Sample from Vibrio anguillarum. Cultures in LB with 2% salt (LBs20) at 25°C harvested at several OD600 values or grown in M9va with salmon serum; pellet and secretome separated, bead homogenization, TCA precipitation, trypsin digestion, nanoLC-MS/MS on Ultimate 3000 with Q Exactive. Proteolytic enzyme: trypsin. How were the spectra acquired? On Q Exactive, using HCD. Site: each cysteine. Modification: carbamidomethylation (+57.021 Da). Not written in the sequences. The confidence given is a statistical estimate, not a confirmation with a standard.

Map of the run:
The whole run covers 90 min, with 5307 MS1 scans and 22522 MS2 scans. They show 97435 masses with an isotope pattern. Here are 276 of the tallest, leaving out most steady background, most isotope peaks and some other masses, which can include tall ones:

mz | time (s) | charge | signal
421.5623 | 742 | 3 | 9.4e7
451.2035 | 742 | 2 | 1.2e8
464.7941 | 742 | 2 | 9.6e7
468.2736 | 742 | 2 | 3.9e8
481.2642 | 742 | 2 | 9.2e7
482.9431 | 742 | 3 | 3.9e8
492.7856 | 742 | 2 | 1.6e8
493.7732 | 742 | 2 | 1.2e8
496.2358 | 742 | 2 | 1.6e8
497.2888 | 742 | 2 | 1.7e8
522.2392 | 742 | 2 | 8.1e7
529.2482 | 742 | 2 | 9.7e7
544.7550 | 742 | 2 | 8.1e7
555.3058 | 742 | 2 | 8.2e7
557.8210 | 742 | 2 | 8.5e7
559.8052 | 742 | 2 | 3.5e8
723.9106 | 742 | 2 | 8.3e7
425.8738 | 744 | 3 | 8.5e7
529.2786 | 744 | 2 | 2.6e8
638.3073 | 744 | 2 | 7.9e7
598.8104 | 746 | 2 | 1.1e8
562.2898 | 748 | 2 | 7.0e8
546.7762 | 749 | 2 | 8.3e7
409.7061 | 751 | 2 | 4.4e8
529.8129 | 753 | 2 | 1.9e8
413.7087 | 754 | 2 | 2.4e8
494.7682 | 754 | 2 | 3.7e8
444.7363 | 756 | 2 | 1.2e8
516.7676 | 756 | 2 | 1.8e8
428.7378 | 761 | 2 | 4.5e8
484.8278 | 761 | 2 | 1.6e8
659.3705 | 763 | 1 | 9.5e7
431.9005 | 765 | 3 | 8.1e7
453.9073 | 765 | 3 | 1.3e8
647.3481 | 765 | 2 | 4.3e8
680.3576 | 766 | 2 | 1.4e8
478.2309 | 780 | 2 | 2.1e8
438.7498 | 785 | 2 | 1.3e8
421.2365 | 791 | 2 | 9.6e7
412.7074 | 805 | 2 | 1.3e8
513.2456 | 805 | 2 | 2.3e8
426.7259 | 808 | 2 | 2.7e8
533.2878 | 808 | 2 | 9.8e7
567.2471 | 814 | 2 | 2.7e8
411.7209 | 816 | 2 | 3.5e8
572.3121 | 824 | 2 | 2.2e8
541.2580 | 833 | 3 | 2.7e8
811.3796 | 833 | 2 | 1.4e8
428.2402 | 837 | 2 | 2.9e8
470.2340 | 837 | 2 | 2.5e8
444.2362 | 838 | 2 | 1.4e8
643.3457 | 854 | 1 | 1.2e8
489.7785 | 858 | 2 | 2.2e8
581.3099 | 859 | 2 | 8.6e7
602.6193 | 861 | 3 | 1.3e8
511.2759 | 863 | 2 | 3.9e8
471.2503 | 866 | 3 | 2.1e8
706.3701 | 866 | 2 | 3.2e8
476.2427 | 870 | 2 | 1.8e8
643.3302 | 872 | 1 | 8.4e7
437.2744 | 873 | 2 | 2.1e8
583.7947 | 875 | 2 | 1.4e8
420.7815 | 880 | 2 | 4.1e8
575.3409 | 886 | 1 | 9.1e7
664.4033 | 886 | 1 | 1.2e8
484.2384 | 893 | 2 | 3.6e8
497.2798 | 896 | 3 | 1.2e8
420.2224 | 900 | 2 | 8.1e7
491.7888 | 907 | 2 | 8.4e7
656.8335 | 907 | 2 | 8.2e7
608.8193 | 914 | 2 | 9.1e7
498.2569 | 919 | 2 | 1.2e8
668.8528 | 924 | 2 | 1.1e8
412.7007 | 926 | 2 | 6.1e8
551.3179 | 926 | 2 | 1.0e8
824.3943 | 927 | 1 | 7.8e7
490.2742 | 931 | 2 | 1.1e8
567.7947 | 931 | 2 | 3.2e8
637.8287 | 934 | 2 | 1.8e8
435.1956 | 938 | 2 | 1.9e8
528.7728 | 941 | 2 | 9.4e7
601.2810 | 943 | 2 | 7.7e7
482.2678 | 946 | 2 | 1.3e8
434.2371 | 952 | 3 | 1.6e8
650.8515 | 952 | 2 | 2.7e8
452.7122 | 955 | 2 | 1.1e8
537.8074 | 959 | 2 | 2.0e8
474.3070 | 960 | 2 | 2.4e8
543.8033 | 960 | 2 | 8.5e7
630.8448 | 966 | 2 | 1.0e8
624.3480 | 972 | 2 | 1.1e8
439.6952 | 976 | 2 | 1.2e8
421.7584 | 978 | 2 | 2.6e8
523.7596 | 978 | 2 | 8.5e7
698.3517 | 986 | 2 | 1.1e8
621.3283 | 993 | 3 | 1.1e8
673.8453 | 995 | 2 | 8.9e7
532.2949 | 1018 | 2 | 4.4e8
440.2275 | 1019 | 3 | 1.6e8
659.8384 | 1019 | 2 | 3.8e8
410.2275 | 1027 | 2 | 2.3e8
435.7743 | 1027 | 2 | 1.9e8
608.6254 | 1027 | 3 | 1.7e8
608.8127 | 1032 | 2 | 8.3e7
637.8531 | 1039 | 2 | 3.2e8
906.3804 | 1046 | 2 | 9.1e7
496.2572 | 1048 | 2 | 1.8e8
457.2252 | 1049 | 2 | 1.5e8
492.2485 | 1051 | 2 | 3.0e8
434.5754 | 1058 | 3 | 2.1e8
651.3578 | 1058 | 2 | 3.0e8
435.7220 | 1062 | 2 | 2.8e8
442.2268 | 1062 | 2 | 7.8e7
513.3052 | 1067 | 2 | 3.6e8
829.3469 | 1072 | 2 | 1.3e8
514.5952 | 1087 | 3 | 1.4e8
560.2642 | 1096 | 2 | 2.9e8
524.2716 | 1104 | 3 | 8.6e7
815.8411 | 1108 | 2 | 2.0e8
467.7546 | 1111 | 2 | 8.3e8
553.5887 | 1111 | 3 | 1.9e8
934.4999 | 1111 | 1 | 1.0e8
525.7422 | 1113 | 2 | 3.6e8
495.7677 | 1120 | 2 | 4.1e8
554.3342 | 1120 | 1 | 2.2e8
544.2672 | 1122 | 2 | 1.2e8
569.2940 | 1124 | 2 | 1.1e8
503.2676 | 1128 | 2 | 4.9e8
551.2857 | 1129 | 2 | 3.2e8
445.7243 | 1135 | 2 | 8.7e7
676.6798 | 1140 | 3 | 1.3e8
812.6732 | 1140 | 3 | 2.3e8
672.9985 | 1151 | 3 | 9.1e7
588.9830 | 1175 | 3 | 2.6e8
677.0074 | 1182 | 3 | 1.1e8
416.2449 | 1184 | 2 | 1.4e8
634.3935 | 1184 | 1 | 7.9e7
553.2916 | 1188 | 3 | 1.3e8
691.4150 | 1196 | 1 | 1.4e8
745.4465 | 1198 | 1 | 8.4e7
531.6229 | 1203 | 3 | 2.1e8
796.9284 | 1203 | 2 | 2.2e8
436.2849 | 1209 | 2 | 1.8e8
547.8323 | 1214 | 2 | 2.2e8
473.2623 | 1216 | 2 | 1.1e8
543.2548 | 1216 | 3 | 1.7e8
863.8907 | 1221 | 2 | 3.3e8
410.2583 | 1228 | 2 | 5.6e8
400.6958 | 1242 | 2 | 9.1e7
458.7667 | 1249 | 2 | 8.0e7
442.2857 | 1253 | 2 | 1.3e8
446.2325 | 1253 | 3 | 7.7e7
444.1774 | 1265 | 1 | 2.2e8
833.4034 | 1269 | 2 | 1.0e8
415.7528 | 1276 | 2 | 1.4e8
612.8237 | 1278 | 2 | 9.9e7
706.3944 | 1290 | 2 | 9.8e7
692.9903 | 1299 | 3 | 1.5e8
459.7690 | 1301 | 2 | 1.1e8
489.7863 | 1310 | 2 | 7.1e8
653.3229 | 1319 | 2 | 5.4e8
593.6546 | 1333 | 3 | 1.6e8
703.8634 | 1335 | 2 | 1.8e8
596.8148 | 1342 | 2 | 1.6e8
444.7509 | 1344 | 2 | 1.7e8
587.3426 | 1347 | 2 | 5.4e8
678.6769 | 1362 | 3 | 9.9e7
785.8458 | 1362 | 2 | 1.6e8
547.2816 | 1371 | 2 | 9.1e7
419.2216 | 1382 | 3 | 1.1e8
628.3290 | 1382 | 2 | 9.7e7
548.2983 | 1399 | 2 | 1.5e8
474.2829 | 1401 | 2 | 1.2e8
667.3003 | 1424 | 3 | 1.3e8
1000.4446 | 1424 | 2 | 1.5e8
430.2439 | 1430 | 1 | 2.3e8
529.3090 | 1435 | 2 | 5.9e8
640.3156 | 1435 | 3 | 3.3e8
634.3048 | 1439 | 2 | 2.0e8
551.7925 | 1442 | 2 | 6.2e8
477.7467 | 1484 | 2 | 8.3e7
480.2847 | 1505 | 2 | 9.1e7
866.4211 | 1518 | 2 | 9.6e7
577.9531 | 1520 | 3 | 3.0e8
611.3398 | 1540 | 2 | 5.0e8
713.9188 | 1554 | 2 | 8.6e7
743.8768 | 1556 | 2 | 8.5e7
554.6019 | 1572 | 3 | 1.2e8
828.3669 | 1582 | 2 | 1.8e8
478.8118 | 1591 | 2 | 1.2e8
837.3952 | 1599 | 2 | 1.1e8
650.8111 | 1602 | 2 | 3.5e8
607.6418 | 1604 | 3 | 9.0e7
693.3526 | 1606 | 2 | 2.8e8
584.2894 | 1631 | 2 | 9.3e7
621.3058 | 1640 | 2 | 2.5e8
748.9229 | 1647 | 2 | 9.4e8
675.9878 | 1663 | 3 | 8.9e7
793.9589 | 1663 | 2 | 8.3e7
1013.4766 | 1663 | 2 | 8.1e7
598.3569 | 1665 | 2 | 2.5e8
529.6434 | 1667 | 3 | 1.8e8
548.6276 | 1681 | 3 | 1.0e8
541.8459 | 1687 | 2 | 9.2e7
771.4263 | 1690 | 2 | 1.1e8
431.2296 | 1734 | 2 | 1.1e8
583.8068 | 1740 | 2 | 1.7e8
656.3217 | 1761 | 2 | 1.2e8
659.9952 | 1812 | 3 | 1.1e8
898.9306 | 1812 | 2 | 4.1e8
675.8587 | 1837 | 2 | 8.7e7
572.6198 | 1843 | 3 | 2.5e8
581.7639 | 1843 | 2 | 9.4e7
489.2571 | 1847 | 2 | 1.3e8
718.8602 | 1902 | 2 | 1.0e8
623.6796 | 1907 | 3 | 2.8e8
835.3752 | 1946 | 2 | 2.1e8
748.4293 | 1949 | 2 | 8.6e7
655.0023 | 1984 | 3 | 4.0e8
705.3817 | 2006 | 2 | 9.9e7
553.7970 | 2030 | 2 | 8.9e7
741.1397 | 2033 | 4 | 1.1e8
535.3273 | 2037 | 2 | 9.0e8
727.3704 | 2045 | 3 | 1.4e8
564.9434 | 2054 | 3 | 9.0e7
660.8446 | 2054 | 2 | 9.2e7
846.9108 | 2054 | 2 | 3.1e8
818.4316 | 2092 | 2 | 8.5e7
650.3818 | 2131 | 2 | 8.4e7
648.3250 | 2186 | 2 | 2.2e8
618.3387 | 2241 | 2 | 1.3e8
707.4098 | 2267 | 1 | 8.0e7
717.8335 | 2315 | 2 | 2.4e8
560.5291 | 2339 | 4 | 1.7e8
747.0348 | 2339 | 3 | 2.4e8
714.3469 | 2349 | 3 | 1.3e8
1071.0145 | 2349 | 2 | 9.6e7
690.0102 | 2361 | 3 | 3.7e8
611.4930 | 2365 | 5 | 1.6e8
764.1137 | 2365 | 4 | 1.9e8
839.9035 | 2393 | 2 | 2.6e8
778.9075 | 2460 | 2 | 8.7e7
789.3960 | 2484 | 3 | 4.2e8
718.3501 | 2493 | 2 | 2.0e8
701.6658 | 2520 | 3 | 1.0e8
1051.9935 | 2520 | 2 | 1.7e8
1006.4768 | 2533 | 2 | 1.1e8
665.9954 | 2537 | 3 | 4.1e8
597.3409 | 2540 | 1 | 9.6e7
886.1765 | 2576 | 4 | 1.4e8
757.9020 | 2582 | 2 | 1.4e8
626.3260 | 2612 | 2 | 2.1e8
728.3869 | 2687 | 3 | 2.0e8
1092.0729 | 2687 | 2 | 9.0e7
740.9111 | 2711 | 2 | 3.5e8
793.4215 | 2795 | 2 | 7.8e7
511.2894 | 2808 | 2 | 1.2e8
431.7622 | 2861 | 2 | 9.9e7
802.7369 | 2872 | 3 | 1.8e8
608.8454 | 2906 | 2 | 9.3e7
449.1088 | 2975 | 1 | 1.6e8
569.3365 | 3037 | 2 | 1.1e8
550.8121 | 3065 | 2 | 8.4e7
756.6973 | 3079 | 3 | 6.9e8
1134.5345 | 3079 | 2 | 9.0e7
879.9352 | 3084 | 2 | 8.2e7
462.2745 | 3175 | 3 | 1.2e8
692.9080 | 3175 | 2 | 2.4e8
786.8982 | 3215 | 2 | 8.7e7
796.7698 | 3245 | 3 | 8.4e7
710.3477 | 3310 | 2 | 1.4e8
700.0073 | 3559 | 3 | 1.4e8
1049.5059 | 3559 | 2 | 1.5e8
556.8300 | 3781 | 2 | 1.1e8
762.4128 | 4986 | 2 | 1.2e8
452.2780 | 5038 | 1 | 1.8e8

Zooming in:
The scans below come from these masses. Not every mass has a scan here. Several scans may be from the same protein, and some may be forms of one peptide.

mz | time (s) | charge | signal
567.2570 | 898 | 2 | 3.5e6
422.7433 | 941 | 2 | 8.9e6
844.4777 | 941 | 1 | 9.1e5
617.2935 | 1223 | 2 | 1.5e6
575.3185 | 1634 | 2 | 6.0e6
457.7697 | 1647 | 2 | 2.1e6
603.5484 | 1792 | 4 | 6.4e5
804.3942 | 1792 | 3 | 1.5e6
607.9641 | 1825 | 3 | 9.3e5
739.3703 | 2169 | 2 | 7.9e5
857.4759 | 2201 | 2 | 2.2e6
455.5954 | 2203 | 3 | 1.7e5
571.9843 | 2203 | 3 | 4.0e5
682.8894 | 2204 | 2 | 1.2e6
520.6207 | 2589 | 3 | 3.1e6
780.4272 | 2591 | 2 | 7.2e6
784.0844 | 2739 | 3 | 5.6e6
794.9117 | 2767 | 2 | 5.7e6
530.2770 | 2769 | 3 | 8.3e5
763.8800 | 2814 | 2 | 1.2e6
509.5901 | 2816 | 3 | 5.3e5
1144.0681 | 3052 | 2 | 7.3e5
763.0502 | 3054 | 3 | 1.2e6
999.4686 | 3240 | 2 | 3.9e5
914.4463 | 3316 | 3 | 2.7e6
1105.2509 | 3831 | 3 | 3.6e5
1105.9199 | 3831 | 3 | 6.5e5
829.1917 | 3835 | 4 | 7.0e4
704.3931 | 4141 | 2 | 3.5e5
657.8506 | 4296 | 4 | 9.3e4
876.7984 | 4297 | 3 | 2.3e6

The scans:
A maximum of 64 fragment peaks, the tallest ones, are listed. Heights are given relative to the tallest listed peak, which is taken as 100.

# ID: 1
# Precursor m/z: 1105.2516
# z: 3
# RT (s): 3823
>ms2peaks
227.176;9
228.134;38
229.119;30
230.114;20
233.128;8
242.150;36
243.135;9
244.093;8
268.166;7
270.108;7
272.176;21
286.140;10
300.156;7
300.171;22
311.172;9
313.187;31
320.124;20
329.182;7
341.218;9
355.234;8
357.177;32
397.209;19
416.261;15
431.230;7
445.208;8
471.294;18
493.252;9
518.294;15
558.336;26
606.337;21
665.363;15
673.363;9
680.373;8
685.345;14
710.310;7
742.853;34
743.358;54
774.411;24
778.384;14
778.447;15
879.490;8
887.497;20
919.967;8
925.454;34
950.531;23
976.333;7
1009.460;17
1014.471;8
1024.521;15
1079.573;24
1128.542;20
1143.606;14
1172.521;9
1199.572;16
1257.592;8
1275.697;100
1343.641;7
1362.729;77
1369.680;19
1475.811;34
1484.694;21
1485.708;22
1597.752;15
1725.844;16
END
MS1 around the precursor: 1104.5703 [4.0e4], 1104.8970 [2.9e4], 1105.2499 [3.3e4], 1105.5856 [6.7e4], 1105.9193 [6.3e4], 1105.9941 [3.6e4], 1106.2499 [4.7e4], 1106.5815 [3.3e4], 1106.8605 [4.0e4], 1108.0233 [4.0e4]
Leading candidate: VNVYLADHDTAGLDIQILSPVEATLFTLER, 0.99
From: Isocitrate dehydrogenase [NADP] (EAY07_01070, A0AAW4AU71)
Explained peaks: 227.18 (internal-IL), 229.12 (internal-LD), 230.11 (internal-TAG), 242.15 (internal-IQ), 243.14 (internal-LE), 286.14 (internal-GLD), 300.16 (internal-LAD), 313.19 (b3), 355.23 (internal-IQI), 357.18 (internal-DIQ), 397.21 (internal-PVEA), 518.29 (y4), 665.36 (y5), 685.35 (b13 2+), 742.85 (b14 2+), 743.36 (b14 2+ 13C), 778.45 (y6), 879.49 (y7), 919.97 (b17 2+), 950.53 (y8), 1079.57 (y9), 1128.54 (b10), 1199.57 (b11), 1275.70 (y11), 1362.73 (y12), 1369.68 (b13), 1475.81 (y13), 1484.69 (b14), 1485.71 (b14 13C), 1725.84 (b16)

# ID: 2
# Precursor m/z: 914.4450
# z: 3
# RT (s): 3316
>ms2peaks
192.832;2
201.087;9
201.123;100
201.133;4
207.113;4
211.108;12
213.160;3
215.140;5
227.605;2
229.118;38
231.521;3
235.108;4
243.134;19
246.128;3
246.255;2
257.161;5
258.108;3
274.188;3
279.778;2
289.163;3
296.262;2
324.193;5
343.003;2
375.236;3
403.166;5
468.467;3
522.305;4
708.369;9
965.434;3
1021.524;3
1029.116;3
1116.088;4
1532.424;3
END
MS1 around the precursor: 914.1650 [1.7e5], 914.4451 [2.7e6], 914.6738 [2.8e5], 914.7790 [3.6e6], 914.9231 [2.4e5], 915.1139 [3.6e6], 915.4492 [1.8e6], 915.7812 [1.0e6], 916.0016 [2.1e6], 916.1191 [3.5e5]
Leading candidate: EVLECLADERNDLYAEIADFTVR, 0.90
From: Shikimate kinase (aroK, A0A191W6Q0)
Explained peaks: 201.09 (internal-AE), 201.12 (a2), 207.11 (internal-YA-CO), 211.11 (b2-H2O), 213.16 (internal-VL), 215.14 (internal-LE-CO), 229.12 (b2), 235.11 (internal-YA), 243.13 (internal-LE), 257.16 (y2-NH3), 274.19 (y2), 324.19 (b3-H2O), 375.24 (y3), 403.17 (internal-LEC), 522.31 (y4), 708.37 (y6), 1021.52 (y9)

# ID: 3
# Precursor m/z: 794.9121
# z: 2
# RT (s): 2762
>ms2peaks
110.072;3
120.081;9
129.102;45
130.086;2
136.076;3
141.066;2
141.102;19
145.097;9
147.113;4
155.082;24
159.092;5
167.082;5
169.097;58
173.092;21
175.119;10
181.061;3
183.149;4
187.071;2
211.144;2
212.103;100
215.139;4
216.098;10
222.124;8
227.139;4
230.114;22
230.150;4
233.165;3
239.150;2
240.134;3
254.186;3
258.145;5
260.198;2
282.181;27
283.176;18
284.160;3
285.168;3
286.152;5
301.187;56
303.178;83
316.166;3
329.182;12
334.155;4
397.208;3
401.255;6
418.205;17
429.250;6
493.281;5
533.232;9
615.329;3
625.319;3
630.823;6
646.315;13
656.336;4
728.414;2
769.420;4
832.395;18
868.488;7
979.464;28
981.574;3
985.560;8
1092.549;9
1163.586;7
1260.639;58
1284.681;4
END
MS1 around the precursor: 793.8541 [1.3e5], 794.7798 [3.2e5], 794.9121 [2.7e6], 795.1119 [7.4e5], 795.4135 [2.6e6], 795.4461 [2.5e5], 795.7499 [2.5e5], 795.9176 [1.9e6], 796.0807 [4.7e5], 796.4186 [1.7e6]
Leading candidate: ATGVPAIFWLDDQR, 0.99
From: Isocitrate dehydrogenase [NADP] (EAY07_01070, A0AAW4AU71)
Explained peaks: 120.08 (immonium F), 141.10 (internal-PA-CO), 145.10 (a2), 155.08 (b2-H2O), 159.09 (immonium W), 169.10 (internal-PA), 173.09 (b2), 175.12 (y1), 212.10 (b3-H2O), 230.11 (b3), 240.13 (internal-TGV-H2O), 258.15 (internal-TGV), 282.18 (internal-PAI), 285.17 (y2-H2O), 286.15 (y2-NH3), 301.19 (a4), 303.18 (y2), 329.18 (b4), 334.16 (internal-FW), 418.21 (y3), 429.25 (internal-PAIF), 533.23 (y4), 615.33 (internal-PAIFW), 630.82 (y10 2+), 646.32 (y5), 728.41 (internal-PAIFWL), 832.40 (y6), 979.46 (y7), 1092.55 (y8), 1163.59 (y9), 1260.64 (y10)

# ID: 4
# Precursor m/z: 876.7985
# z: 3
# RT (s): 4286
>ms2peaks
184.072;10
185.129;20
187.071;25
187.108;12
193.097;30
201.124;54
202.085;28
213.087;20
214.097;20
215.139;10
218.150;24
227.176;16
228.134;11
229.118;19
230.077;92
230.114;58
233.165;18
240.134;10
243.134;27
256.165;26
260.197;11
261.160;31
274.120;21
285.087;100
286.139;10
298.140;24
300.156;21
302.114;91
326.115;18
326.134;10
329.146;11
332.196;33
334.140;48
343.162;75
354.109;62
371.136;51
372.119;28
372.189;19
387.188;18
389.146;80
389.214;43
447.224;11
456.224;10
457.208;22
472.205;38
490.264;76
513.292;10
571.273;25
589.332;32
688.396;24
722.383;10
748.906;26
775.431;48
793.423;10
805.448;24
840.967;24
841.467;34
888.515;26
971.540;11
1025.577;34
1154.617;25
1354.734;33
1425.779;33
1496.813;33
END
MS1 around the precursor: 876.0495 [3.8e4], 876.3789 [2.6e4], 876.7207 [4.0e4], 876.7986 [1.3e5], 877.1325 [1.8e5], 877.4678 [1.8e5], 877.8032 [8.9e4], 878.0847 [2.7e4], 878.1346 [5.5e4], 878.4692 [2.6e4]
Leading candidate: WDSLGEFLALAASLEHLSVVTGNAK, 0.99
From: Isocitrate dehydrogenase [NADP] (EAY07_01070, A0AAW4AU71)
Explained peaks: 185.13 (internal-LA), 187.07 (internal-GE), 187.11 (internal-SV), 201.12 (y2-NH3), 215.14 (internal-LE-CO), 218.15 (y2), 230.11 (internal-AAS), 233.17 (internal-FL-CO), 243.13 (internal-LE), 256.17 (internal-ALA), 261.16 (internal-FL), 274.12 (a2), 300.16 (internal-LGE), 302.11 (b2), 332.20 (y3), 334.14 (internal-GEF), 371.14 (b3-H2O), 372.19 (y4-NH3), 387.19 (internal-SLGE), 389.15 (b3), 389.21 (y4), 447.22 (internal-LGEF), 490.26 (y5), 513.29 (y10 2+), 589.33 (y6), 688.40 (y7), 748.91 (y15 2+), 775.43 (y8), 805.45 (y16 2+), 840.97 (y17 2+), 841.47 (y17 2+ 13C), 888.52 (y9), 1025.58 (y10), 1154.62 (y11), 1354.73 (y13), 1425.78 (y14), 1496.81 (y15)

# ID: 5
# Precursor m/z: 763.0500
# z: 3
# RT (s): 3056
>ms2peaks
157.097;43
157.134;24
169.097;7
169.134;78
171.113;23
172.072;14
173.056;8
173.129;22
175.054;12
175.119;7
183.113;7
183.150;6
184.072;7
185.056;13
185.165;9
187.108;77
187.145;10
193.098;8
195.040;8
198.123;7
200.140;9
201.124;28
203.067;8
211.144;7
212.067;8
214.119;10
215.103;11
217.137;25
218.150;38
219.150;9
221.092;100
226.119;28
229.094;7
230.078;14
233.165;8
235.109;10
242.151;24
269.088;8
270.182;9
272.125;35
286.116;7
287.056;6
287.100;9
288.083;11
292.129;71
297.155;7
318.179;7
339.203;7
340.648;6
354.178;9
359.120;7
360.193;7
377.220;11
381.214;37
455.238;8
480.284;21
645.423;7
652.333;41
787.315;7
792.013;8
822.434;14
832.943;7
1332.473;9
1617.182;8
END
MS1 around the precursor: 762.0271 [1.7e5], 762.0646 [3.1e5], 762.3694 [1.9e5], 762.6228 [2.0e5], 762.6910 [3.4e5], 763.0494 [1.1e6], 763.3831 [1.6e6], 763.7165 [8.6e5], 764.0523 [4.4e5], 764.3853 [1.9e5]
Leading candidate: YGALFDSLGVDVNNGLGDVYAK, 0.90
From: Isocitrate dehydrogenase [NADP] (EAY07_01070, A0AAW4AU71)
Explained peaks: 193.10 (a2), 200.14 (y2-H2O), 201.12 (y2-NH3), 218.15 (y2), 221.09 (b2), 242.15 (internal-GAL), 270.18 (internal-LGV), 272.13 (internal-GVD), 286.12 (internal-NNG), 292.13 (b3), 381.21 (y3), 480.28 (y4), 652.33 (y6), 822.43 (y8)

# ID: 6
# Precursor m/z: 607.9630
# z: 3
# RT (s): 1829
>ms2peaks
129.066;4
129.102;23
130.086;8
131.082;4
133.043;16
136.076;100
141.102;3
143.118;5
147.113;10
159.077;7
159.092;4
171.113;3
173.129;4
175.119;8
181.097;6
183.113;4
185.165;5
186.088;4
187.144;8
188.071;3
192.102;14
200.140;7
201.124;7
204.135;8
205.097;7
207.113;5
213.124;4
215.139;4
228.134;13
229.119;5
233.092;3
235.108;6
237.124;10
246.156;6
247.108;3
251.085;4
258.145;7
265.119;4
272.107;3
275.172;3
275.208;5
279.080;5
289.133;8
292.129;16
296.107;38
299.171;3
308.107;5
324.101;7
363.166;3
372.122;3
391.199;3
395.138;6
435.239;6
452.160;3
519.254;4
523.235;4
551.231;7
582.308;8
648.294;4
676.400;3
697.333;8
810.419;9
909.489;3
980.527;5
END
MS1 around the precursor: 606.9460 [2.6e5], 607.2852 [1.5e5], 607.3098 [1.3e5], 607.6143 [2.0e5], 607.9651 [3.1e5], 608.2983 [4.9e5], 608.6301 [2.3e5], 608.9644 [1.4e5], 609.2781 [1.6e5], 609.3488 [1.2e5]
Leading candidate: CYAGVYQAVIDFCKK, 0.99
From: Isocitrate dehydrogenase [NADP] (EAY07_01070, A0AAW4AU71)
Explained peaks: 129.07 (internal-AG), 129.10 (y1-H2O), 130.09 (y1-NH3), 133.04 (a1), 136.08 (immonium Y), 143.12 (internal-AV-CO), 147.11 (y1), 171.11 (internal-AV), 201.12 (internal-ID-CO), 207.11 (internal-YA-CO), 228.13 (internal-AGV), 229.12 (internal-ID), 235.11 (internal-YA), 275.21 (y2), 289.13 (internal-CK), 292.13 (internal-YQ), 296.11 (a2), 299.17 (internal-QAV), 308.11 (internal-FC), 324.10 (b2), 363.17 (internal-YQA), 391.20 (internal-VYQ), 395.14 (b3), 435.24 (y3), 452.16 (b4), 523.24 (a5), 551.23 (b5), 582.31 (y4), 697.33 (y5), 810.42 (y6), 909.49 (y7), 980.53 (y8)

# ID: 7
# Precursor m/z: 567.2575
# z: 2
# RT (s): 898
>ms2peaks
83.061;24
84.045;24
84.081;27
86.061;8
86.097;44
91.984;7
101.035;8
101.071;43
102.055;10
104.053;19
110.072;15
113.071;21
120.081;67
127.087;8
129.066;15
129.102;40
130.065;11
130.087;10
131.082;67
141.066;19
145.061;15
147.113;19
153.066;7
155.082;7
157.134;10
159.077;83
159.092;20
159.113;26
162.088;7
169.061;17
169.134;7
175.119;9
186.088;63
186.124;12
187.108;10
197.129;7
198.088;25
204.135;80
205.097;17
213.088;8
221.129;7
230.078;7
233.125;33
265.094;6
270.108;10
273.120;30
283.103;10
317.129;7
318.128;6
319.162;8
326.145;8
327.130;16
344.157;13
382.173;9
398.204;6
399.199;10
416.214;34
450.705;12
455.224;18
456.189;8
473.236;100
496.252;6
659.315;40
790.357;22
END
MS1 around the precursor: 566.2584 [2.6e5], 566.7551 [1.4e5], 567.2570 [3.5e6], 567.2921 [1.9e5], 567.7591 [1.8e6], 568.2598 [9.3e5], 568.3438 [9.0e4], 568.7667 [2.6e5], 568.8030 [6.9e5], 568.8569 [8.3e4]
Leading candidate: ASGQMWGPDGK, 0.99
From: Isocitrate dehydrogenase [NADP] (EAY07_01070, A0AAW4AU71)
Explained peaks: 84.05 (immonium Q-NH3), 84.08 (immonium K-NH3), 101.07 (immonium Q), 104.05 (immonium M), 127.09 (internal-GP-CO), 129.10 (y1-H2O), 130.09 (y1-NH3), 131.08 (a2), 141.07 (b2-H2O), 145.06 (internal-SG), 147.11 (y1), 155.08 (internal-GP), 159.08 (b2), 159.09 (immonium W), 186.09 (internal-GQ), 186.12 (y2-H2O), 187.11 (y2-NH3), 198.09 (b3-H2O), 204.14 (y2), 213.09 (internal-PD), 270.11 (internal-GPD), 273.12 (internal-SGQ), 317.13 (internal-GQM), 318.13 (internal-MW), 319.16 (y3), 326.15 (b4-H2O), 327.13 (b4-NH3), 344.16 (b4), 398.20 (y4-H2O), 416.21 (y4), 450.71 (y8-H2O 2+), 455.22 (y5-H2O), 456.19 (internal-WGPD), 473.24 (y5), 659.32 (y6), 790.36 (y7)

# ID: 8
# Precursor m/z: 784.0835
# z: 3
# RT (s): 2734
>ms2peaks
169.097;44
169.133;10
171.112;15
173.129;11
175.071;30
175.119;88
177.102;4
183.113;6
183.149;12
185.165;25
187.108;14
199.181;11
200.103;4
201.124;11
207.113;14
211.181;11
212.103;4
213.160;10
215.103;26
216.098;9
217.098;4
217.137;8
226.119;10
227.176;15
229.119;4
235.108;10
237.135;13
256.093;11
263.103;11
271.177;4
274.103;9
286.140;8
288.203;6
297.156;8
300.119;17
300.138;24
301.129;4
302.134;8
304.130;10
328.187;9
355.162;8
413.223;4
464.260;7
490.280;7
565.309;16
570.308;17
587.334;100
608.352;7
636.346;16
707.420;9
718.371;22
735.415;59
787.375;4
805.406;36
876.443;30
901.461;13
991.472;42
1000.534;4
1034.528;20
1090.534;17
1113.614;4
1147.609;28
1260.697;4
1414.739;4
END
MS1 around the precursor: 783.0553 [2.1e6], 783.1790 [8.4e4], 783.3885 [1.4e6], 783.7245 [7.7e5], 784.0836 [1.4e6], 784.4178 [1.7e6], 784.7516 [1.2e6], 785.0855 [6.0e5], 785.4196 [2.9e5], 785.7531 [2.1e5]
Leading candidate: GITNLHVPSDIIVDASMPAMLR, 0.99
From: Isocitrate dehydrogenase [NADP] (EAY07_01070, A0AAW4AU71)
Explained peaks: 169.10 (internal-PA), 171.11 (b2), 175.12 (y1), 185.17 (internal-IV-CO), 187.11 (internal-VD-CO), 199.18 (internal-II-CO), 201.12 (internal-DI-CO), 213.16 (internal-IV), 215.10 (internal-VD), 216.10 (internal-TN), 227.18 (internal-II), 229.12 (internal-DI), 237.14 (internal-HV), 256.09 (internal-DAS-H2O), 271.18 (y2-NH3), 274.10 (internal-DAS), 286.14 (internal-VDA), 288.20 (y2), 300.12 (internal-PSD), 300.14 (internal-MPA), 328.19 (internal-IVD), 413.22 (internal-PAML), 464.26 (internal-NLHV), 490.28 (y4), 565.31 (b11-H2O 2+), 570.31 (y5-NH3), 587.33 (y5), 608.35 (a6), 636.35 (b6), 707.42 (a7), 718.37 (y6), 735.42 (b7), 805.41 (y7), 876.44 (y8), 991.47 (y9), 1034.53 (b10), 1090.53 (y10), 1147.61 (b11), 1260.70 (b12)

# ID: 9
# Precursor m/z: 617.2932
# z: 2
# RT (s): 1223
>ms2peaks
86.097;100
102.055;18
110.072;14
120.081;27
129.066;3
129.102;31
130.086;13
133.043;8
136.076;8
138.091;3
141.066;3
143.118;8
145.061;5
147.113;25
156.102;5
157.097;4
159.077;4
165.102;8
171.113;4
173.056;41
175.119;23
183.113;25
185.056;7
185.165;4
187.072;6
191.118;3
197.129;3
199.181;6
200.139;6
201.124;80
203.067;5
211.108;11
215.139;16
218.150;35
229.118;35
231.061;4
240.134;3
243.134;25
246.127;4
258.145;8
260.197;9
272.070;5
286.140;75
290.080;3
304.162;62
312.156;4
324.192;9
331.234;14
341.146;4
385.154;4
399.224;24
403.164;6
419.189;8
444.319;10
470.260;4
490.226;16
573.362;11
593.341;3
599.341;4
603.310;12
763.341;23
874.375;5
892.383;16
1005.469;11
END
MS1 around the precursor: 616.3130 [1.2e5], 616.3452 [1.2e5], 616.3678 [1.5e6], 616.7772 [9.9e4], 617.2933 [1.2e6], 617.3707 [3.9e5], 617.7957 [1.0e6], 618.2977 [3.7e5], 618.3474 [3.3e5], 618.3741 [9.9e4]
Leading candidate: EVLECLADER, 0.99
From: Shikimate kinase (aroK, A0A191W6Q0)
Explained peaks: 86.10 (immonium L/I), 102.06 (a1), 133.04 (immonium C(cam)), 159.08 (internal-AD-CO), 175.12 (y1), 187.07 (internal-AD), 201.12 (a2), 211.11 (b2-H2O), 215.14 (internal-LE-CO), 229.12 (b2), 243.13 (internal-LE), 272.07 (internal-EC-H2O), 290.08 (internal-EC), 304.16 (y2), 324.19 (b3-H2O), 385.15 (internal-LEC-H2O), 403.16 (internal-LEC), 419.19 (y3), 490.23 (y4), 603.31 (y5), 763.34 (y6), 874.38 (y7-H2O), 892.38 (y7), 1005.47 (y8)

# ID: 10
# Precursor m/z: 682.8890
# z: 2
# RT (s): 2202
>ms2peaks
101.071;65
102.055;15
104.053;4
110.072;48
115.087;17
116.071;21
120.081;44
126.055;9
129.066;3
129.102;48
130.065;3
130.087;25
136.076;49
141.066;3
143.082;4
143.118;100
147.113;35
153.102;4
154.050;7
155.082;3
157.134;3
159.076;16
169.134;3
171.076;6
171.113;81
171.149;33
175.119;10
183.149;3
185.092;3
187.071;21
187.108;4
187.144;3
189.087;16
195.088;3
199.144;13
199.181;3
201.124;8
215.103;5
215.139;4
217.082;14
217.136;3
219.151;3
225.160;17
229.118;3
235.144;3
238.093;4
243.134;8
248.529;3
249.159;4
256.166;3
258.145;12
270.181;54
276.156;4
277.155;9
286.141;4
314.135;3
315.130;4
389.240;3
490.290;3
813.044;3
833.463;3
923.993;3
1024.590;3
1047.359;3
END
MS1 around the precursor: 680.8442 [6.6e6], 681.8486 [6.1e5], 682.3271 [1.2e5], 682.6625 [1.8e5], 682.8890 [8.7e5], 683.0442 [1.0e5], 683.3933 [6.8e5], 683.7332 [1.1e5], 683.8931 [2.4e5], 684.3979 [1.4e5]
Leading candidate: GIVVYLETTIEK, 0.99
From: Shikimate kinase (aroK, A0A191W6Q0)
Explained peaks: 102.06 (immonium E), 129.10 (y1-H2O), 130.09 (y1-NH3), 136.08 (immonium Y), 143.12 (a2), 147.11 (y1), 153.10 (b2-H2O), 171.11 (b2), 171.15 (internal-VV-CO), 187.14 (internal-TI-CO), 199.14 (internal-VV), 215.14 (internal-TI), 243.13 (internal-LE), 249.16 (internal-YL-CO), 258.15 (y2-H2O), 270.18 (b3), 276.16 (y2), 277.16 (internal-YL), 389.24 (y3), 490.29 (y4), 833.46 (y7)

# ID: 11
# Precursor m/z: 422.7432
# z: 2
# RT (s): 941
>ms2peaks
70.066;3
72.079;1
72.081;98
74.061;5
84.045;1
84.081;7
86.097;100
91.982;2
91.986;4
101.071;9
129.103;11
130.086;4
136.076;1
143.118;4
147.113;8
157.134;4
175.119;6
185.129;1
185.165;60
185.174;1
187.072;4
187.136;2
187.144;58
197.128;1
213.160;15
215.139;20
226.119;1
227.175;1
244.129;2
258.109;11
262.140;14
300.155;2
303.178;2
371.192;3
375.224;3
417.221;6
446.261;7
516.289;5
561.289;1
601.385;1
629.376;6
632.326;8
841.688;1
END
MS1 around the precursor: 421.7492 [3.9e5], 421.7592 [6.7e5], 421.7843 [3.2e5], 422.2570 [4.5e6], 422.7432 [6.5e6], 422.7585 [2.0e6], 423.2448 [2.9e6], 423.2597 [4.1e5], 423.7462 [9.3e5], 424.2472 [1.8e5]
Leading candidate: VLADALDK, 0.98
From: Isocitrate dehydrogenase [NADP] (EAY07_01070, A0AAW4AU71)
Explained peaks: 72.08 (immonium V), 84.08 (immonium K-NH3), 86.10 (immonium L/I), 129.10 (y1-H2O), 130.09 (y1-NH3), 147.11 (y1), 157.13 (internal-LA-CO), 185.13 (internal-LA), 185.17 (a2), 187.07 (internal-AD), 213.16 (b2), 244.13 (y2-H2O), 258.11 (internal-ADA), 262.14 (y2), 300.16 (internal-LAD), 371.19 (internal-LADA), 375.22 (y3), 446.26 (y4), 561.29 (y5), 632.33 (y6)

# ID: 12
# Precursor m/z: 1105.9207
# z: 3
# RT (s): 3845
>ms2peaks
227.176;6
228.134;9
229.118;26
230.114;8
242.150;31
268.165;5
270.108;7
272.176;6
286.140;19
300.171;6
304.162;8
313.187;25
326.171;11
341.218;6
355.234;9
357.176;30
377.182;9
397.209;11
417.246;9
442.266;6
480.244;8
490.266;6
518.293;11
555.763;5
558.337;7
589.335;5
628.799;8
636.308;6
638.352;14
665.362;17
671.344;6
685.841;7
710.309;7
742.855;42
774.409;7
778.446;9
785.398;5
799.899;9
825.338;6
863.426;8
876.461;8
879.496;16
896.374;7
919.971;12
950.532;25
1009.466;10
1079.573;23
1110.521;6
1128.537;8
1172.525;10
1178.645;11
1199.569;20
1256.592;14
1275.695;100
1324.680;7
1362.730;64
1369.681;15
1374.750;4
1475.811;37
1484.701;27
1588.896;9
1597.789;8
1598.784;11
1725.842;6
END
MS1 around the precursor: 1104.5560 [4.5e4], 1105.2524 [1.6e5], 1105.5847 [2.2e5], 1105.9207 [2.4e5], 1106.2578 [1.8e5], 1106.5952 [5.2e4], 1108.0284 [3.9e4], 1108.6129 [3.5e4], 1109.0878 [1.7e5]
Leading candidate: VNVYLADHDTAGLDIQILSPVEATLFTLER picked at isotope +2, 0.99
From: Isocitrate dehydrogenase [NADP] (EAY07_01070, A0AAW4AU71)
Explained peaks: 227.18 (internal-IL), 229.12 (internal-LD), 230.11 (internal-TAG), 242.15 (internal-IQ), 286.14 (internal-GLD), 304.16 (y2), 313.19 (b3), 326.17 (internal-PVE), 355.23 (internal-IQI), 357.18 (internal-DIQ), 377.18 (internal-NVY), 397.21 (internal-PVEA), 417.25 (y3), 442.27 (internal-QILS), 490.27 (internal-NVYL), 518.29 (y4), 555.76 (b10-H2O 2+), 589.34 (b5), 628.80 (b12 2+), 638.35 (y11 2+), 665.36 (y5), 742.86 (b14 2+), 778.45 (y6), 863.43 (b16 2+), 879.50 (y7), 919.97 (b17 2+), 950.53 (y8), 1009.47 (b9-H2O), 1079.57 (y9), 1110.52 (b10-H2O), 1128.54 (b10), 1178.65 (y10), 1199.57 (b11), 1256.59 (b12), 1275.70 (y11), 1362.73 (y12), 1369.68 (b13), 1475.81 (y13), 1484.70 (b14), 1588.90 (y14), 1597.79 (b15), 1598.78 (b15 13C), 1725.84 (b16)

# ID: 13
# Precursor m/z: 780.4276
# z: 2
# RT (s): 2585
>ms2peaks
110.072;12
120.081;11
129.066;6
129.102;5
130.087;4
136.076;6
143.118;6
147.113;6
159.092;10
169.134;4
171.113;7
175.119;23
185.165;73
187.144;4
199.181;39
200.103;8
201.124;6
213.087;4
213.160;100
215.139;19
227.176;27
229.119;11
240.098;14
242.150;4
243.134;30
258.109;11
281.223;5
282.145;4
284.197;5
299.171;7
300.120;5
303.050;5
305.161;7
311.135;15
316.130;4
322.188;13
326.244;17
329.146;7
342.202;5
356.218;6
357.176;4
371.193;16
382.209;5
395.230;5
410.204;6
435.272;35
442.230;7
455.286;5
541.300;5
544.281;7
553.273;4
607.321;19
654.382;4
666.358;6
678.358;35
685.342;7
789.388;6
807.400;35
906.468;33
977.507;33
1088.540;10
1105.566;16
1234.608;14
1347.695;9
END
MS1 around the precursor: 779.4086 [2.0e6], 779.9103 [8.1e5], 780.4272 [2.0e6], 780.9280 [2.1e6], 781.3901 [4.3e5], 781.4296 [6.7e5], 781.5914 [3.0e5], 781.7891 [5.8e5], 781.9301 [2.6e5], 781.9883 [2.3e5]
Leading candidate: VLLEQAVEAGDIFR, 0.99
From: Isocitrate dehydrogenase [NADP] (EAY07_01070, A0AAW4AU71)
Explained peaks: 120.08 (immonium F), 129.07 (internal-AG), 143.12 (internal-AV-CO), 171.11 (internal-AV), 175.12 (y1), 185.17 (a2), 199.18 (internal-LL-CO), 200.10 (internal-QA), 201.12 (internal-VE-CO), 213.16 (b2), 215.14 (internal-LE-CO), 227.18 (internal-LL), 229.12 (internal-VE), 240.10 (internal-EQ-H2O), 243.13 (internal-LE), 258.11 (internal-EQ), 299.17 (internal-QAV), 305.16 (y2-NH3), 311.14 (internal-EQA-H2O), 322.19 (y2), 326.24 (b3), 329.15 (internal-EQA), 356.22 (internal-LLE), 357.18 (internal-VEAG), 371.19 (internal-LEQ), 435.27 (y3), 442.23 (internal-LEQA), 455.29 (b4), 544.28 (y10-H2O 2+), 607.32 (y5), 654.38 (b6), 678.36 (y6), 789.39 (y7-H2O), 807.40 (y7), 906.47 (y8), 977.51 (y9), 1088.54 (y10-NH3), 1105.57 (y10), 1234.61 (y11), 1347.70 (y12)

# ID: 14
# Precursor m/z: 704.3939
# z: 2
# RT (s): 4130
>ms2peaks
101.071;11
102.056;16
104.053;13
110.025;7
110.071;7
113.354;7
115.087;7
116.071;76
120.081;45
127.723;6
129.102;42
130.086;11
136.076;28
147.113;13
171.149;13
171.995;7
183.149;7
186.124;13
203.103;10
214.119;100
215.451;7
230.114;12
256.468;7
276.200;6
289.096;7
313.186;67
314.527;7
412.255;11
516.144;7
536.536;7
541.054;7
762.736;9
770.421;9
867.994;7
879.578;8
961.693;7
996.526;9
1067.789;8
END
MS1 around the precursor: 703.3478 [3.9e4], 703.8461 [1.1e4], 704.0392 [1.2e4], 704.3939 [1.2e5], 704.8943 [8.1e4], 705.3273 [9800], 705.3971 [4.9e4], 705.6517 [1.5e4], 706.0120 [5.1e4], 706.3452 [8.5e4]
Leading candidate: [Carbamyl]-GIVVYLETTIEK, 0.35
From: Shikimate kinase (aroK, A0A191W6Q0), if the peptide is right
Explained peaks: 102.06 (immonium E), 129.10 (y1-H2O), 130.09 (y1-NH3), 136.08 (immonium Y), 147.11 (y1), 186.12 (a2), 214.12 (b2), 313.19 (b3), 412.26 (b4), 996.53 (y8)

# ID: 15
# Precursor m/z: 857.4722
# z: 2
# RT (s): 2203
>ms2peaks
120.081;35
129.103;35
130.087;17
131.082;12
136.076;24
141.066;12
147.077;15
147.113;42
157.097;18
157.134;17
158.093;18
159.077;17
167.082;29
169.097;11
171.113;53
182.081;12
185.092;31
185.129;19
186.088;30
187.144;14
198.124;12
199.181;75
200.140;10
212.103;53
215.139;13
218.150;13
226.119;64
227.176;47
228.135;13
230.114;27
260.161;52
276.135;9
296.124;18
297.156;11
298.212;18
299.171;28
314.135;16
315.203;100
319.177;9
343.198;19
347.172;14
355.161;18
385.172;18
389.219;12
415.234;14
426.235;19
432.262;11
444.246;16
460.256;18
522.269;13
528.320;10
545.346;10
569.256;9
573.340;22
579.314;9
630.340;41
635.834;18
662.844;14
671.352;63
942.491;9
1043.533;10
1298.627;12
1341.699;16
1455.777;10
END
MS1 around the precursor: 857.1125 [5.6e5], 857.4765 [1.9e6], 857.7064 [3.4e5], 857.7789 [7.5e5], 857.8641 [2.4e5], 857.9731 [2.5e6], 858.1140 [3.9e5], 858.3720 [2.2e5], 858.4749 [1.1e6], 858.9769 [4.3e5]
Leading candidate: ASALMRPSQTLNAIIGA, 0.99
From: Isocitrate dehydrogenase [NADP] (EAY07_01070, A0AAW4AU71)
Explained peaks: 131.08 (a2), 141.07 (b2-H2O), 147.08 (y2), 159.08 (b2), 212.10 (b3-H2O), 230.11 (b3), 260.16 (y3), 298.21 (internal-AII), 299.17 (internal-LNA), 315.20 (a4), 343.20 (b4), 522.27 (b10 2+), 630.34 (b6), 635.83 (b12 2+), 662.84 (b13-NH3 2+), 671.35 (b13 2+), 942.49 (b9), 1043.53 (b10), 1341.70 (b13)

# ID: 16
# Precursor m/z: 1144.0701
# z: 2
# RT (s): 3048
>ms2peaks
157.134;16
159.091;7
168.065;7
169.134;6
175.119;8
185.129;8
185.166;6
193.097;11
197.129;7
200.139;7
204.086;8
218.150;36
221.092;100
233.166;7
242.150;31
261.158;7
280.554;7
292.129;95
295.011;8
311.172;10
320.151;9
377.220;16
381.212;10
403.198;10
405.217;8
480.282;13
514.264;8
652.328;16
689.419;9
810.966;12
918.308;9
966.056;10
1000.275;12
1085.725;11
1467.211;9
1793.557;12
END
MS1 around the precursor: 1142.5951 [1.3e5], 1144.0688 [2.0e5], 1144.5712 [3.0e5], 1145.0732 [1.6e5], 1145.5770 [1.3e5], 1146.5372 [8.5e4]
The same neutral mass as scan 5, in a different charge state and at about the same time. Shared peaks include scan 5's b2, b3, y2, y3, y4 and y6.
Leading candidate: YGALFDSLGVDVNNGLGDVYAK, 0.90
From: Isocitrate dehydrogenase [NADP] (EAY07_01070, A0AAW4AU71)
Explained peaks: 157.13 (internal-AL-CO), 185.13 (internal-AL), 193.10 (a2), 200.14 (y2-H2O), 218.15 (y2), 221.09 (b2), 233.17 (internal-LF-CO), 242.15 (internal-GAL), 261.16 (internal-LF), 292.13 (b3), 377.22 (a4), 381.21 (y3), 405.22 (b4), 480.28 (y4), 652.33 (y6)

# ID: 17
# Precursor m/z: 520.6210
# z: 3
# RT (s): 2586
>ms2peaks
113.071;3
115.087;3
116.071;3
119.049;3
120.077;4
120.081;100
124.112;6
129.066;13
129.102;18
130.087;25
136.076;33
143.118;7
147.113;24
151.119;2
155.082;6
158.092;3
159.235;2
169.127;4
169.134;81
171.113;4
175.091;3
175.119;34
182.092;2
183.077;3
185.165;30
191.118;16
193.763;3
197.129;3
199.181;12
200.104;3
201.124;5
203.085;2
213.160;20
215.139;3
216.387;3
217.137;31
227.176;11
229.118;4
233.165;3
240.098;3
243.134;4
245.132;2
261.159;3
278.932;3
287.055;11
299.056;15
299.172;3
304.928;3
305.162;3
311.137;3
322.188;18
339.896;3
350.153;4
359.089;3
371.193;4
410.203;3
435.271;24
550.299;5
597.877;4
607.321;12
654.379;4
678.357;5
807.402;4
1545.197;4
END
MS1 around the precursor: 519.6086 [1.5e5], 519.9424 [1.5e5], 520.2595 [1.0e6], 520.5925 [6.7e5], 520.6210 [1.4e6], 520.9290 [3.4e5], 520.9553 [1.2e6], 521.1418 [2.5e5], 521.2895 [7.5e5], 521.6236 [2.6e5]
The same neutral mass as scan 13, at another charge and at about the same time. The peaks in common include that scan's b2, b6, y1, y2, y3, y5, y6 and y7.
Leading candidate: VLLEQAVEAGDIFR, 0.99
From: Isocitrate dehydrogenase [NADP] (EAY07_01070, A0AAW4AU71)
Explained peaks: 120.08 (immonium F), 158.09 (y1-NH3), 175.12 (y1), 185.17 (a2), 213.16 (b2), 299.17 (internal-QAV), 305.16 (y2-NH3), 322.19 (y2), 371.19 (internal-LEQ), 435.27 (y3), 550.30 (y4), 607.32 (y5), 654.38 (b6), 678.36 (y6), 807.40 (y7)

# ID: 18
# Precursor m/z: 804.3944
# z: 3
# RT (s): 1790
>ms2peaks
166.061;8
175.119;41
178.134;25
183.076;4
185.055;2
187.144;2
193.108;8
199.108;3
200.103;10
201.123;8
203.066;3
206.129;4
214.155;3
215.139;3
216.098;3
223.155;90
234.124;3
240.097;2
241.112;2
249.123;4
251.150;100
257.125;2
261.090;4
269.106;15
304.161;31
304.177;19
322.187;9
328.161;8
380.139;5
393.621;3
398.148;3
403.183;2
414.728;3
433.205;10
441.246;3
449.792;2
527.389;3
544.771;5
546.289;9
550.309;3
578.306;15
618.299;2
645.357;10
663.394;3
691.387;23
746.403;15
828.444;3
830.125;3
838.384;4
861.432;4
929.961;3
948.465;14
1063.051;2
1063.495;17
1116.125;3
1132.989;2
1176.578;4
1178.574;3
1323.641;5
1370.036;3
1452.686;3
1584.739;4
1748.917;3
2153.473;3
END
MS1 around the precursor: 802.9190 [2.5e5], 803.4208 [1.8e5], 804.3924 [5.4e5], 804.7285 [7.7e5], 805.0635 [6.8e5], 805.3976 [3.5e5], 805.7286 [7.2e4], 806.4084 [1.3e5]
Leading candidate: HLAQQLHMEFLDSDTVIEER, 0.99
From: Shikimate kinase (aroK, A0A191W6Q0)
Explained peaks: 175.12 (y1), 185.06 (internal-DS-H2O), 200.10 (internal-AQ), 201.12 (internal-TV), 203.07 (internal-DS), 223.16 (a2), 241.11 (internal-HM-CO), 251.15 (b2), 257.13 (internal-QQ), 261.09 (internal-ME), 269.11 (internal-HM), 304.16 (y2), 304.18 (b3-H2O), 322.19 (b3), 328.16 (internal-AQQ), 380.14 (internal-HME-H2O), 398.15 (internal-HME), 403.18 (internal-SDTV), 414.73 (b7 2+), 433.21 (y3), 441.25 (internal-LAQQ), 544.77 (b9 2+), 546.29 (y4), 550.31 (a5), 578.31 (b5), 618.30 (b10 2+), 645.36 (y5), 663.39 (a6), 691.39 (b6), 746.40 (y6), 828.44 (b7), 861.43 (y7), 948.47 (y8), 1063.50 (y9), 1176.58 (y10), 1323.64 (y11), 1452.69 (y12)

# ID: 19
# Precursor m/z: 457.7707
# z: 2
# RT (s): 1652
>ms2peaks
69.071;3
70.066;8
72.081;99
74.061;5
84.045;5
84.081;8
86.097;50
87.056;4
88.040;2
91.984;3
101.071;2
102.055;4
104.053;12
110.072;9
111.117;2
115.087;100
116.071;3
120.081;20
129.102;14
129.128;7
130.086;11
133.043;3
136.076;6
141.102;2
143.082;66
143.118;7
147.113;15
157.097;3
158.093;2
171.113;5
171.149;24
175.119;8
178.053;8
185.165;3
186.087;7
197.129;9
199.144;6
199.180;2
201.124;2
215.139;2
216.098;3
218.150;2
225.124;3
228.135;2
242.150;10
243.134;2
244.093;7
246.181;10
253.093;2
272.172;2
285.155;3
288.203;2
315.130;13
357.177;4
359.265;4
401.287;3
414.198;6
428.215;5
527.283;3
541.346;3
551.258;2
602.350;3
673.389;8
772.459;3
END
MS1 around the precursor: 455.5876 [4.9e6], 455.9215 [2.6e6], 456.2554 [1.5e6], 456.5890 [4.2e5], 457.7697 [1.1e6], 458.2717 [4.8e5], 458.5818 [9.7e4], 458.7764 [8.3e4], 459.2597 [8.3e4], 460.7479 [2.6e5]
Leading candidate: [Carbamyl]-VVANEIVK, 0.90
From: Shikimate kinase (aroK, A0A191W6Q0)
Explained peaks: 72.08 (immonium V), 84.05 (immonium E-H2O), 84.08 (immonium K-NH3), 86.10 (immonium L/I), 87.06 (immonium N), 102.06 (immonium E), 115.09 (a1), 129.10 (y1-H2O), 130.09 (y1-NH3), 143.08 (b1), 143.12 (internal-VA-CO), 147.11 (y1), 158.09 (internal-AN-CO), 171.11 (internal-VA), 186.09 (internal-AN), 215.14 (internal-EI-CO), 216.10 (internal-NE-CO), 225.12 (internal-EI-H2O), 242.15 (b2), 243.13 (internal-EI), 244.09 (internal-NE), 246.18 (y2), 285.16 (internal-VAN), 315.13 (internal-ANE), 357.18 (internal-NEI), 359.27 (y3), 414.20 (internal-VANE), 428.22 (internal-ANEI), 602.35 (y5), 673.39 (y6), 772.46 (y7)

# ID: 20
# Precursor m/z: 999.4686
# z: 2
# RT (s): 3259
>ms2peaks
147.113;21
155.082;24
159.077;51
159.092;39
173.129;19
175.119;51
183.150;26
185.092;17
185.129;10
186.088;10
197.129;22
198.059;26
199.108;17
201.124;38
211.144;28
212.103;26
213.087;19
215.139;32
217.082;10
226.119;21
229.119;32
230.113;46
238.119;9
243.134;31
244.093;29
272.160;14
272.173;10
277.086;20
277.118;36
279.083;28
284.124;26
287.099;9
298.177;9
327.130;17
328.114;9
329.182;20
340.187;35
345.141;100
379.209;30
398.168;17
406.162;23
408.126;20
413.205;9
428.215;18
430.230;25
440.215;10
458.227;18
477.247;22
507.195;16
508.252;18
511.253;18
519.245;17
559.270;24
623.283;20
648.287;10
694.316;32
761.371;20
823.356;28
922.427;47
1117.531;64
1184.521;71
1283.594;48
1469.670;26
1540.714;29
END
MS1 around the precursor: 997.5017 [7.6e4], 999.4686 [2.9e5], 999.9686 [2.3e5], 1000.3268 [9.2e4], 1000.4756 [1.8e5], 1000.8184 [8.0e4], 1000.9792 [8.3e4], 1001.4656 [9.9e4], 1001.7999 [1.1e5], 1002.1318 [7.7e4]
Leading candidate: TGADIAWVFDVEGEEGFR, 0.99
From: Shikimate kinase (aroK, A0A191W6Q0)
Explained peaks: 159.08 (b2), 159.09 (immonium W), 175.12 (y1), 185.13 (internal-IA), 201.12 (internal-DI-CO), 212.10 (b3-H2O), 229.12 (internal-DI), 230.11 (b3), 244.09 (internal-GAD), 327.13 (b4-H2O), 345.14 (b4), 379.21 (y3), 430.23 (a5), 440.22 (b5-H2O), 458.23 (b5), 508.25 (y4), 511.25 (b6-H2O), 694.32 (y6), 823.36 (y7), 922.43 (y8), 1184.52 (y10), 1283.59 (y11), 1469.67 (y12), 1540.71 (y13)

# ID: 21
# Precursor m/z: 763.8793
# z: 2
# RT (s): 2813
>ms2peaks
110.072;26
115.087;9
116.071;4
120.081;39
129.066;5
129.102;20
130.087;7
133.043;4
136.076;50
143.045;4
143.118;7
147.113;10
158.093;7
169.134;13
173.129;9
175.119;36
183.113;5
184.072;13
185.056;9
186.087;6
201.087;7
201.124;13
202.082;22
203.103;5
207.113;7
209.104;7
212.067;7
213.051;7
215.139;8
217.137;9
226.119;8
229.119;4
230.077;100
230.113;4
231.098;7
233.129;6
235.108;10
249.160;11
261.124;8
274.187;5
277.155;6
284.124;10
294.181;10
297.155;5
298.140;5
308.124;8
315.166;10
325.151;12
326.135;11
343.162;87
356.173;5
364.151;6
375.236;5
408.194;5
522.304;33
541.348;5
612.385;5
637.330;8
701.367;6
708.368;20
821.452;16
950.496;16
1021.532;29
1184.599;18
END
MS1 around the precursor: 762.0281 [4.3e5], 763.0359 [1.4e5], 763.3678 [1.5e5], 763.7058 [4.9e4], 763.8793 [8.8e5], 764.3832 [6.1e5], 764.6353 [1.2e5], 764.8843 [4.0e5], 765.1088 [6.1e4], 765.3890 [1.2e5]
Against scan 2, this peptide measures about 1214.57 Da lighter. Shared peaks include scan 2's y2, y3, y4, y6 and y9.
Leading candidate: NDLYAEIADFTVR, 0.99
From: Shikimate kinase (aroK, A0A191W6Q0)
Explained peaks: 120.08 (immonium F), 136.08 (immonium Y), 158.09 (y1-NH3), 173.13 (internal-TV-CO), 175.12 (y1), 183.11 (internal-TV-H2O), 201.09 (internal-AE), 201.12 (internal-TV), 202.08 (a2), 207.11 (internal-YA-CO), 212.07 (b2-H2O), 213.05 (b2-NH3), 229.12 (internal-DL), 230.08 (b2), 235.11 (internal-YA), 249.16 (internal-LY-CO), 274.19 (y2), 277.16 (internal-LY), 315.17 (a3), 325.15 (b3-H2O), 326.14 (b3-NH3), 343.16 (b3), 364.15 (internal-YAE), 375.24 (y3), 522.30 (y4), 637.33 (y5), 708.37 (y6), 821.45 (y7), 950.50 (y8), 1021.53 (y9), 1184.60 (y10)

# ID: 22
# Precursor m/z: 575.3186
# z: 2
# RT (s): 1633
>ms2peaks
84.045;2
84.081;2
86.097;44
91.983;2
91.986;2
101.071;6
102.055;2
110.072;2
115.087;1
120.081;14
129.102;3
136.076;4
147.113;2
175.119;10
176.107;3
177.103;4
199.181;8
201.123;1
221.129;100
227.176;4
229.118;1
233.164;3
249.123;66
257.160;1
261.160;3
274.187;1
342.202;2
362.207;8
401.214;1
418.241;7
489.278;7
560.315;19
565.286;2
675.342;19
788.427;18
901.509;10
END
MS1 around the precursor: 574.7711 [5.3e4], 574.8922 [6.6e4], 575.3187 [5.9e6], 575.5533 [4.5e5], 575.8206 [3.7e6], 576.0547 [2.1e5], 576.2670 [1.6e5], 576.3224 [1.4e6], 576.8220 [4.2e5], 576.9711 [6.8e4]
Leading candidate: TFILDAAGSVR, 0.99
From: Isocitrate dehydrogenase [NADP] (EAY07_01070, A0AAW4AU71)
Explained peaks: 86.10 (immonium L/I), 120.08 (immonium F), 175.12 (y1), 199.18 (internal-IL-CO), 201.12 (internal-LD-CO), 221.13 (a2), 227.18 (internal-IL), 229.12 (internal-LD), 233.16 (internal-FI-CO), 249.12 (b2), 257.16 (y2-NH3), 261.16 (internal-FI), 274.19 (y2), 342.20 (internal-ILD), 362.21 (b3), 401.21 (y4-NH3), 418.24 (y4), 489.28 (y5), 560.32 (y6), 675.34 (y7), 788.43 (y8), 901.51 (y9)

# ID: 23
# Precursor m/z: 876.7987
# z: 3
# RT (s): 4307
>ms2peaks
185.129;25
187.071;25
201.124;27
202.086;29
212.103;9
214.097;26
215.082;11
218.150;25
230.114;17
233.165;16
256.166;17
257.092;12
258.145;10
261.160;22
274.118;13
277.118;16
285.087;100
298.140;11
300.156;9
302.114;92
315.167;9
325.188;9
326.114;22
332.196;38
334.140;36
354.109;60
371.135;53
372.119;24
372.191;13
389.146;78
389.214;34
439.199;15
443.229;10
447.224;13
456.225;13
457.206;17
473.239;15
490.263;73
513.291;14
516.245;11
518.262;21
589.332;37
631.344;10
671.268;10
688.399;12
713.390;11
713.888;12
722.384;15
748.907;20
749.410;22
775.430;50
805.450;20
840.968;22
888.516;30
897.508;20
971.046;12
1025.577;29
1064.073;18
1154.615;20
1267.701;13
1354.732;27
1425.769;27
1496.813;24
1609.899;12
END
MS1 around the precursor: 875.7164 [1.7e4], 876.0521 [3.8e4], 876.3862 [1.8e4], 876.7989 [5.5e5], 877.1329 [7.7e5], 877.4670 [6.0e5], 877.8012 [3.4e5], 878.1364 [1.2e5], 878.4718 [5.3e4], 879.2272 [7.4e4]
Same precursor as scan 4 and at about the same time. The peaks in common include scan 4's y10 2+, y11, y13, y14, y15, y15 2+, y16 2+ and y17 2+.
Leading candidate: WDSLGEFLALAASLEHLSVVTGNAK, 0.99
From: Isocitrate dehydrogenase [NADP] (EAY07_01070, A0AAW4AU71)
Explained peaks: 185.13 (internal-LA), 187.07 (internal-GE), 201.12 (y2-NH3), 212.10 (internal-AAS-H2O), 218.15 (y2), 230.11 (internal-AAS), 233.17 (internal-FL-CO), 256.17 (internal-ALA), 258.15 (internal-SLG), 261.16 (internal-FL), 274.12 (a2), 277.12 (internal-EF), 300.16 (internal-LGE), 302.11 (b2), 315.17 (y3-NH3), 332.20 (y3), 334.14 (internal-GEF), 371.14 (b3-H2O), 372.19 (y4-NH3), 389.15 (b3), 389.21 (y4), 447.22 (internal-LGEF), 473.24 (y5-NH3), 490.26 (y5), 513.29 (y10 2+), 589.33 (y6), 688.40 (y7), 713.39 (y14 2+), 713.89 (y14 2+ 13C), 748.91 (y15 2+), 749.41 (y15 2+ 13C), 775.43 (y8), 805.45 (y16 2+), 840.97 (y17 2+), 888.52 (y9), 897.51 (y18 2+), 971.05 (y19 2+), 1025.58 (y10), 1064.07 (y21 2+), 1154.62 (y11), 1267.70 (y12), 1354.73 (y13), 1425.77 (y14), 1496.81 (y15), 1609.90 (y16)

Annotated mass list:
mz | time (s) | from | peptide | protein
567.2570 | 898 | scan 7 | ASGQMWGPDGK | Isocitrate dehydrogenase [NADP] (A0AAW4AU71)
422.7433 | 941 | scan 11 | VLADALDK | Isocitrate dehydrogenase [NADP] (A0AAW4AU71)
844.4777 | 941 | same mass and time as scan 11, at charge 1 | VLADALDK | Isocitrate dehydrogenase [NADP] (A0AAW4AU71)
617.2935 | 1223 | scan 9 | EVLECLADER | aroK
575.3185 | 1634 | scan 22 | TFILDAAGSVR | Isocitrate dehydrogenase [NADP] (A0AAW4AU71)
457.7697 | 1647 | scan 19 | [Carbamyl]-VVANEIVK | aroK
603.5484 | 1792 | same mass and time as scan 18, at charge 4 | HLAQQLHMEFLDSDTVIEER | aroK
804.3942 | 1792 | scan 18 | HLAQQLHMEFLDSDTVIEER | aroK
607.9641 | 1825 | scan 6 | CYAGVYQAVIDFCKK | Isocitrate dehydrogenase [NADP] (A0AAW4AU71)
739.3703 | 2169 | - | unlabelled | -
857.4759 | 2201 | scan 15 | ASALMRPSQTLNAIIGA | Isocitrate dehydrogenase [NADP] (A0AAW4AU71)
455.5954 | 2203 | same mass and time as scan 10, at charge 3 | GIVVYLETTIEK | aroK
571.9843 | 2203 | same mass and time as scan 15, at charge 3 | ASALMRPSQTLNAIIGA | Isocitrate dehydrogenase [NADP] (A0AAW4AU71)
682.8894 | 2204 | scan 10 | GIVVYLETTIEK | aroK
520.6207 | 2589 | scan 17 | VLLEQAVEAGDIFR | Isocitrate dehydrogenase [NADP] (A0AAW4AU71)
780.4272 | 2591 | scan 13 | VLLEQAVEAGDIFR | Isocitrate dehydrogenase [NADP] (A0AAW4AU71)
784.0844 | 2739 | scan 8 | GITNLHVPSDIIVDASMPAMLR | Isocitrate dehydrogenase [NADP] (A0AAW4AU71)
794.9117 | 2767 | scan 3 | ATGVPAIFWLDDQR | Isocitrate dehydrogenase [NADP] (A0AAW4AU71)
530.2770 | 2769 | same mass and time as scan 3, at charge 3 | ATGVPAIFWLDDQR | Isocitrate dehydrogenase [NADP] (A0AAW4AU71)
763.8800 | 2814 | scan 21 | NDLYAEIADFTVR | aroK
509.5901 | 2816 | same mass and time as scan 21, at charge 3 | NDLYAEIADFTVR | aroK
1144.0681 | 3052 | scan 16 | YGALFDSLGVDVNNGLGDVYAK | Isocitrate dehydrogenase [NADP] (A0AAW4AU71)
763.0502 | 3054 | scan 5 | YGALFDSLGVDVNNGLGDVYAK | Isocitrate dehydrogenase [NADP] (A0AAW4AU71)
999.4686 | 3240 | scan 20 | TGADIAWVFDVEGEEGFR | aroK
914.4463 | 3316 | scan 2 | EVLECLADERNDLYAEIADFTVR | aroK
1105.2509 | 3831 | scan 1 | VNVYLADHDTAGLDIQILSPVEATLFTLER | Isocitrate dehydrogenase [NADP] (A0AAW4AU71)
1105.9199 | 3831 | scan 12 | VNVYLADHDTAGLDIQILSPVEATLFTLER picked at isotope +2 | Isocitrate dehydrogenase [NADP] (A0AAW4AU71)
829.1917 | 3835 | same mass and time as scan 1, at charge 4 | VNVYLADHDTAGLDIQILSPVEATLFTLER | Isocitrate dehydrogenase [NADP] (A0AAW4AU71)
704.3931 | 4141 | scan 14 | [Carbamyl]-GIVVYLETTIEK (only a guess) | aroK, if the peptide is right
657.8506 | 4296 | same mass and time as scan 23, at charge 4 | WDSLGEFLALAASLEHLSVVTGNAK | Isocitrate dehydrogenase [NADP] (A0AAW4AU71)
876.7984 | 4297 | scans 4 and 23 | WDSLGEFLALAASLEHLSVVTGNAK | Isocitrate dehydrogenase [NADP] (A0AAW4AU71)

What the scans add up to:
- Scans 1, 3, 4, 5, 6, 7, 8, 11, 12, 13, 15, 16, 17, 22 and 23: 11 peptides of Isocitrate dehydrogenase [NADP] (EAY07_01070, A0AAW4AU71). These scans cover residues 284-305, 339-371, 383-397, 428-438, 446-459, 481-494, 504-533, 603-627, 630-637 and 725-741 of its 741 residues.
- Scans 2, 9, 10, 18, 19, 20 and 21: 7 peptides of Shikimate kinase (aroK, A0A191W6Q0). These scans cover residues 23-60, 98-109, 130-152 and 160-167 of its 173 residues. Scan 14 may belong here too.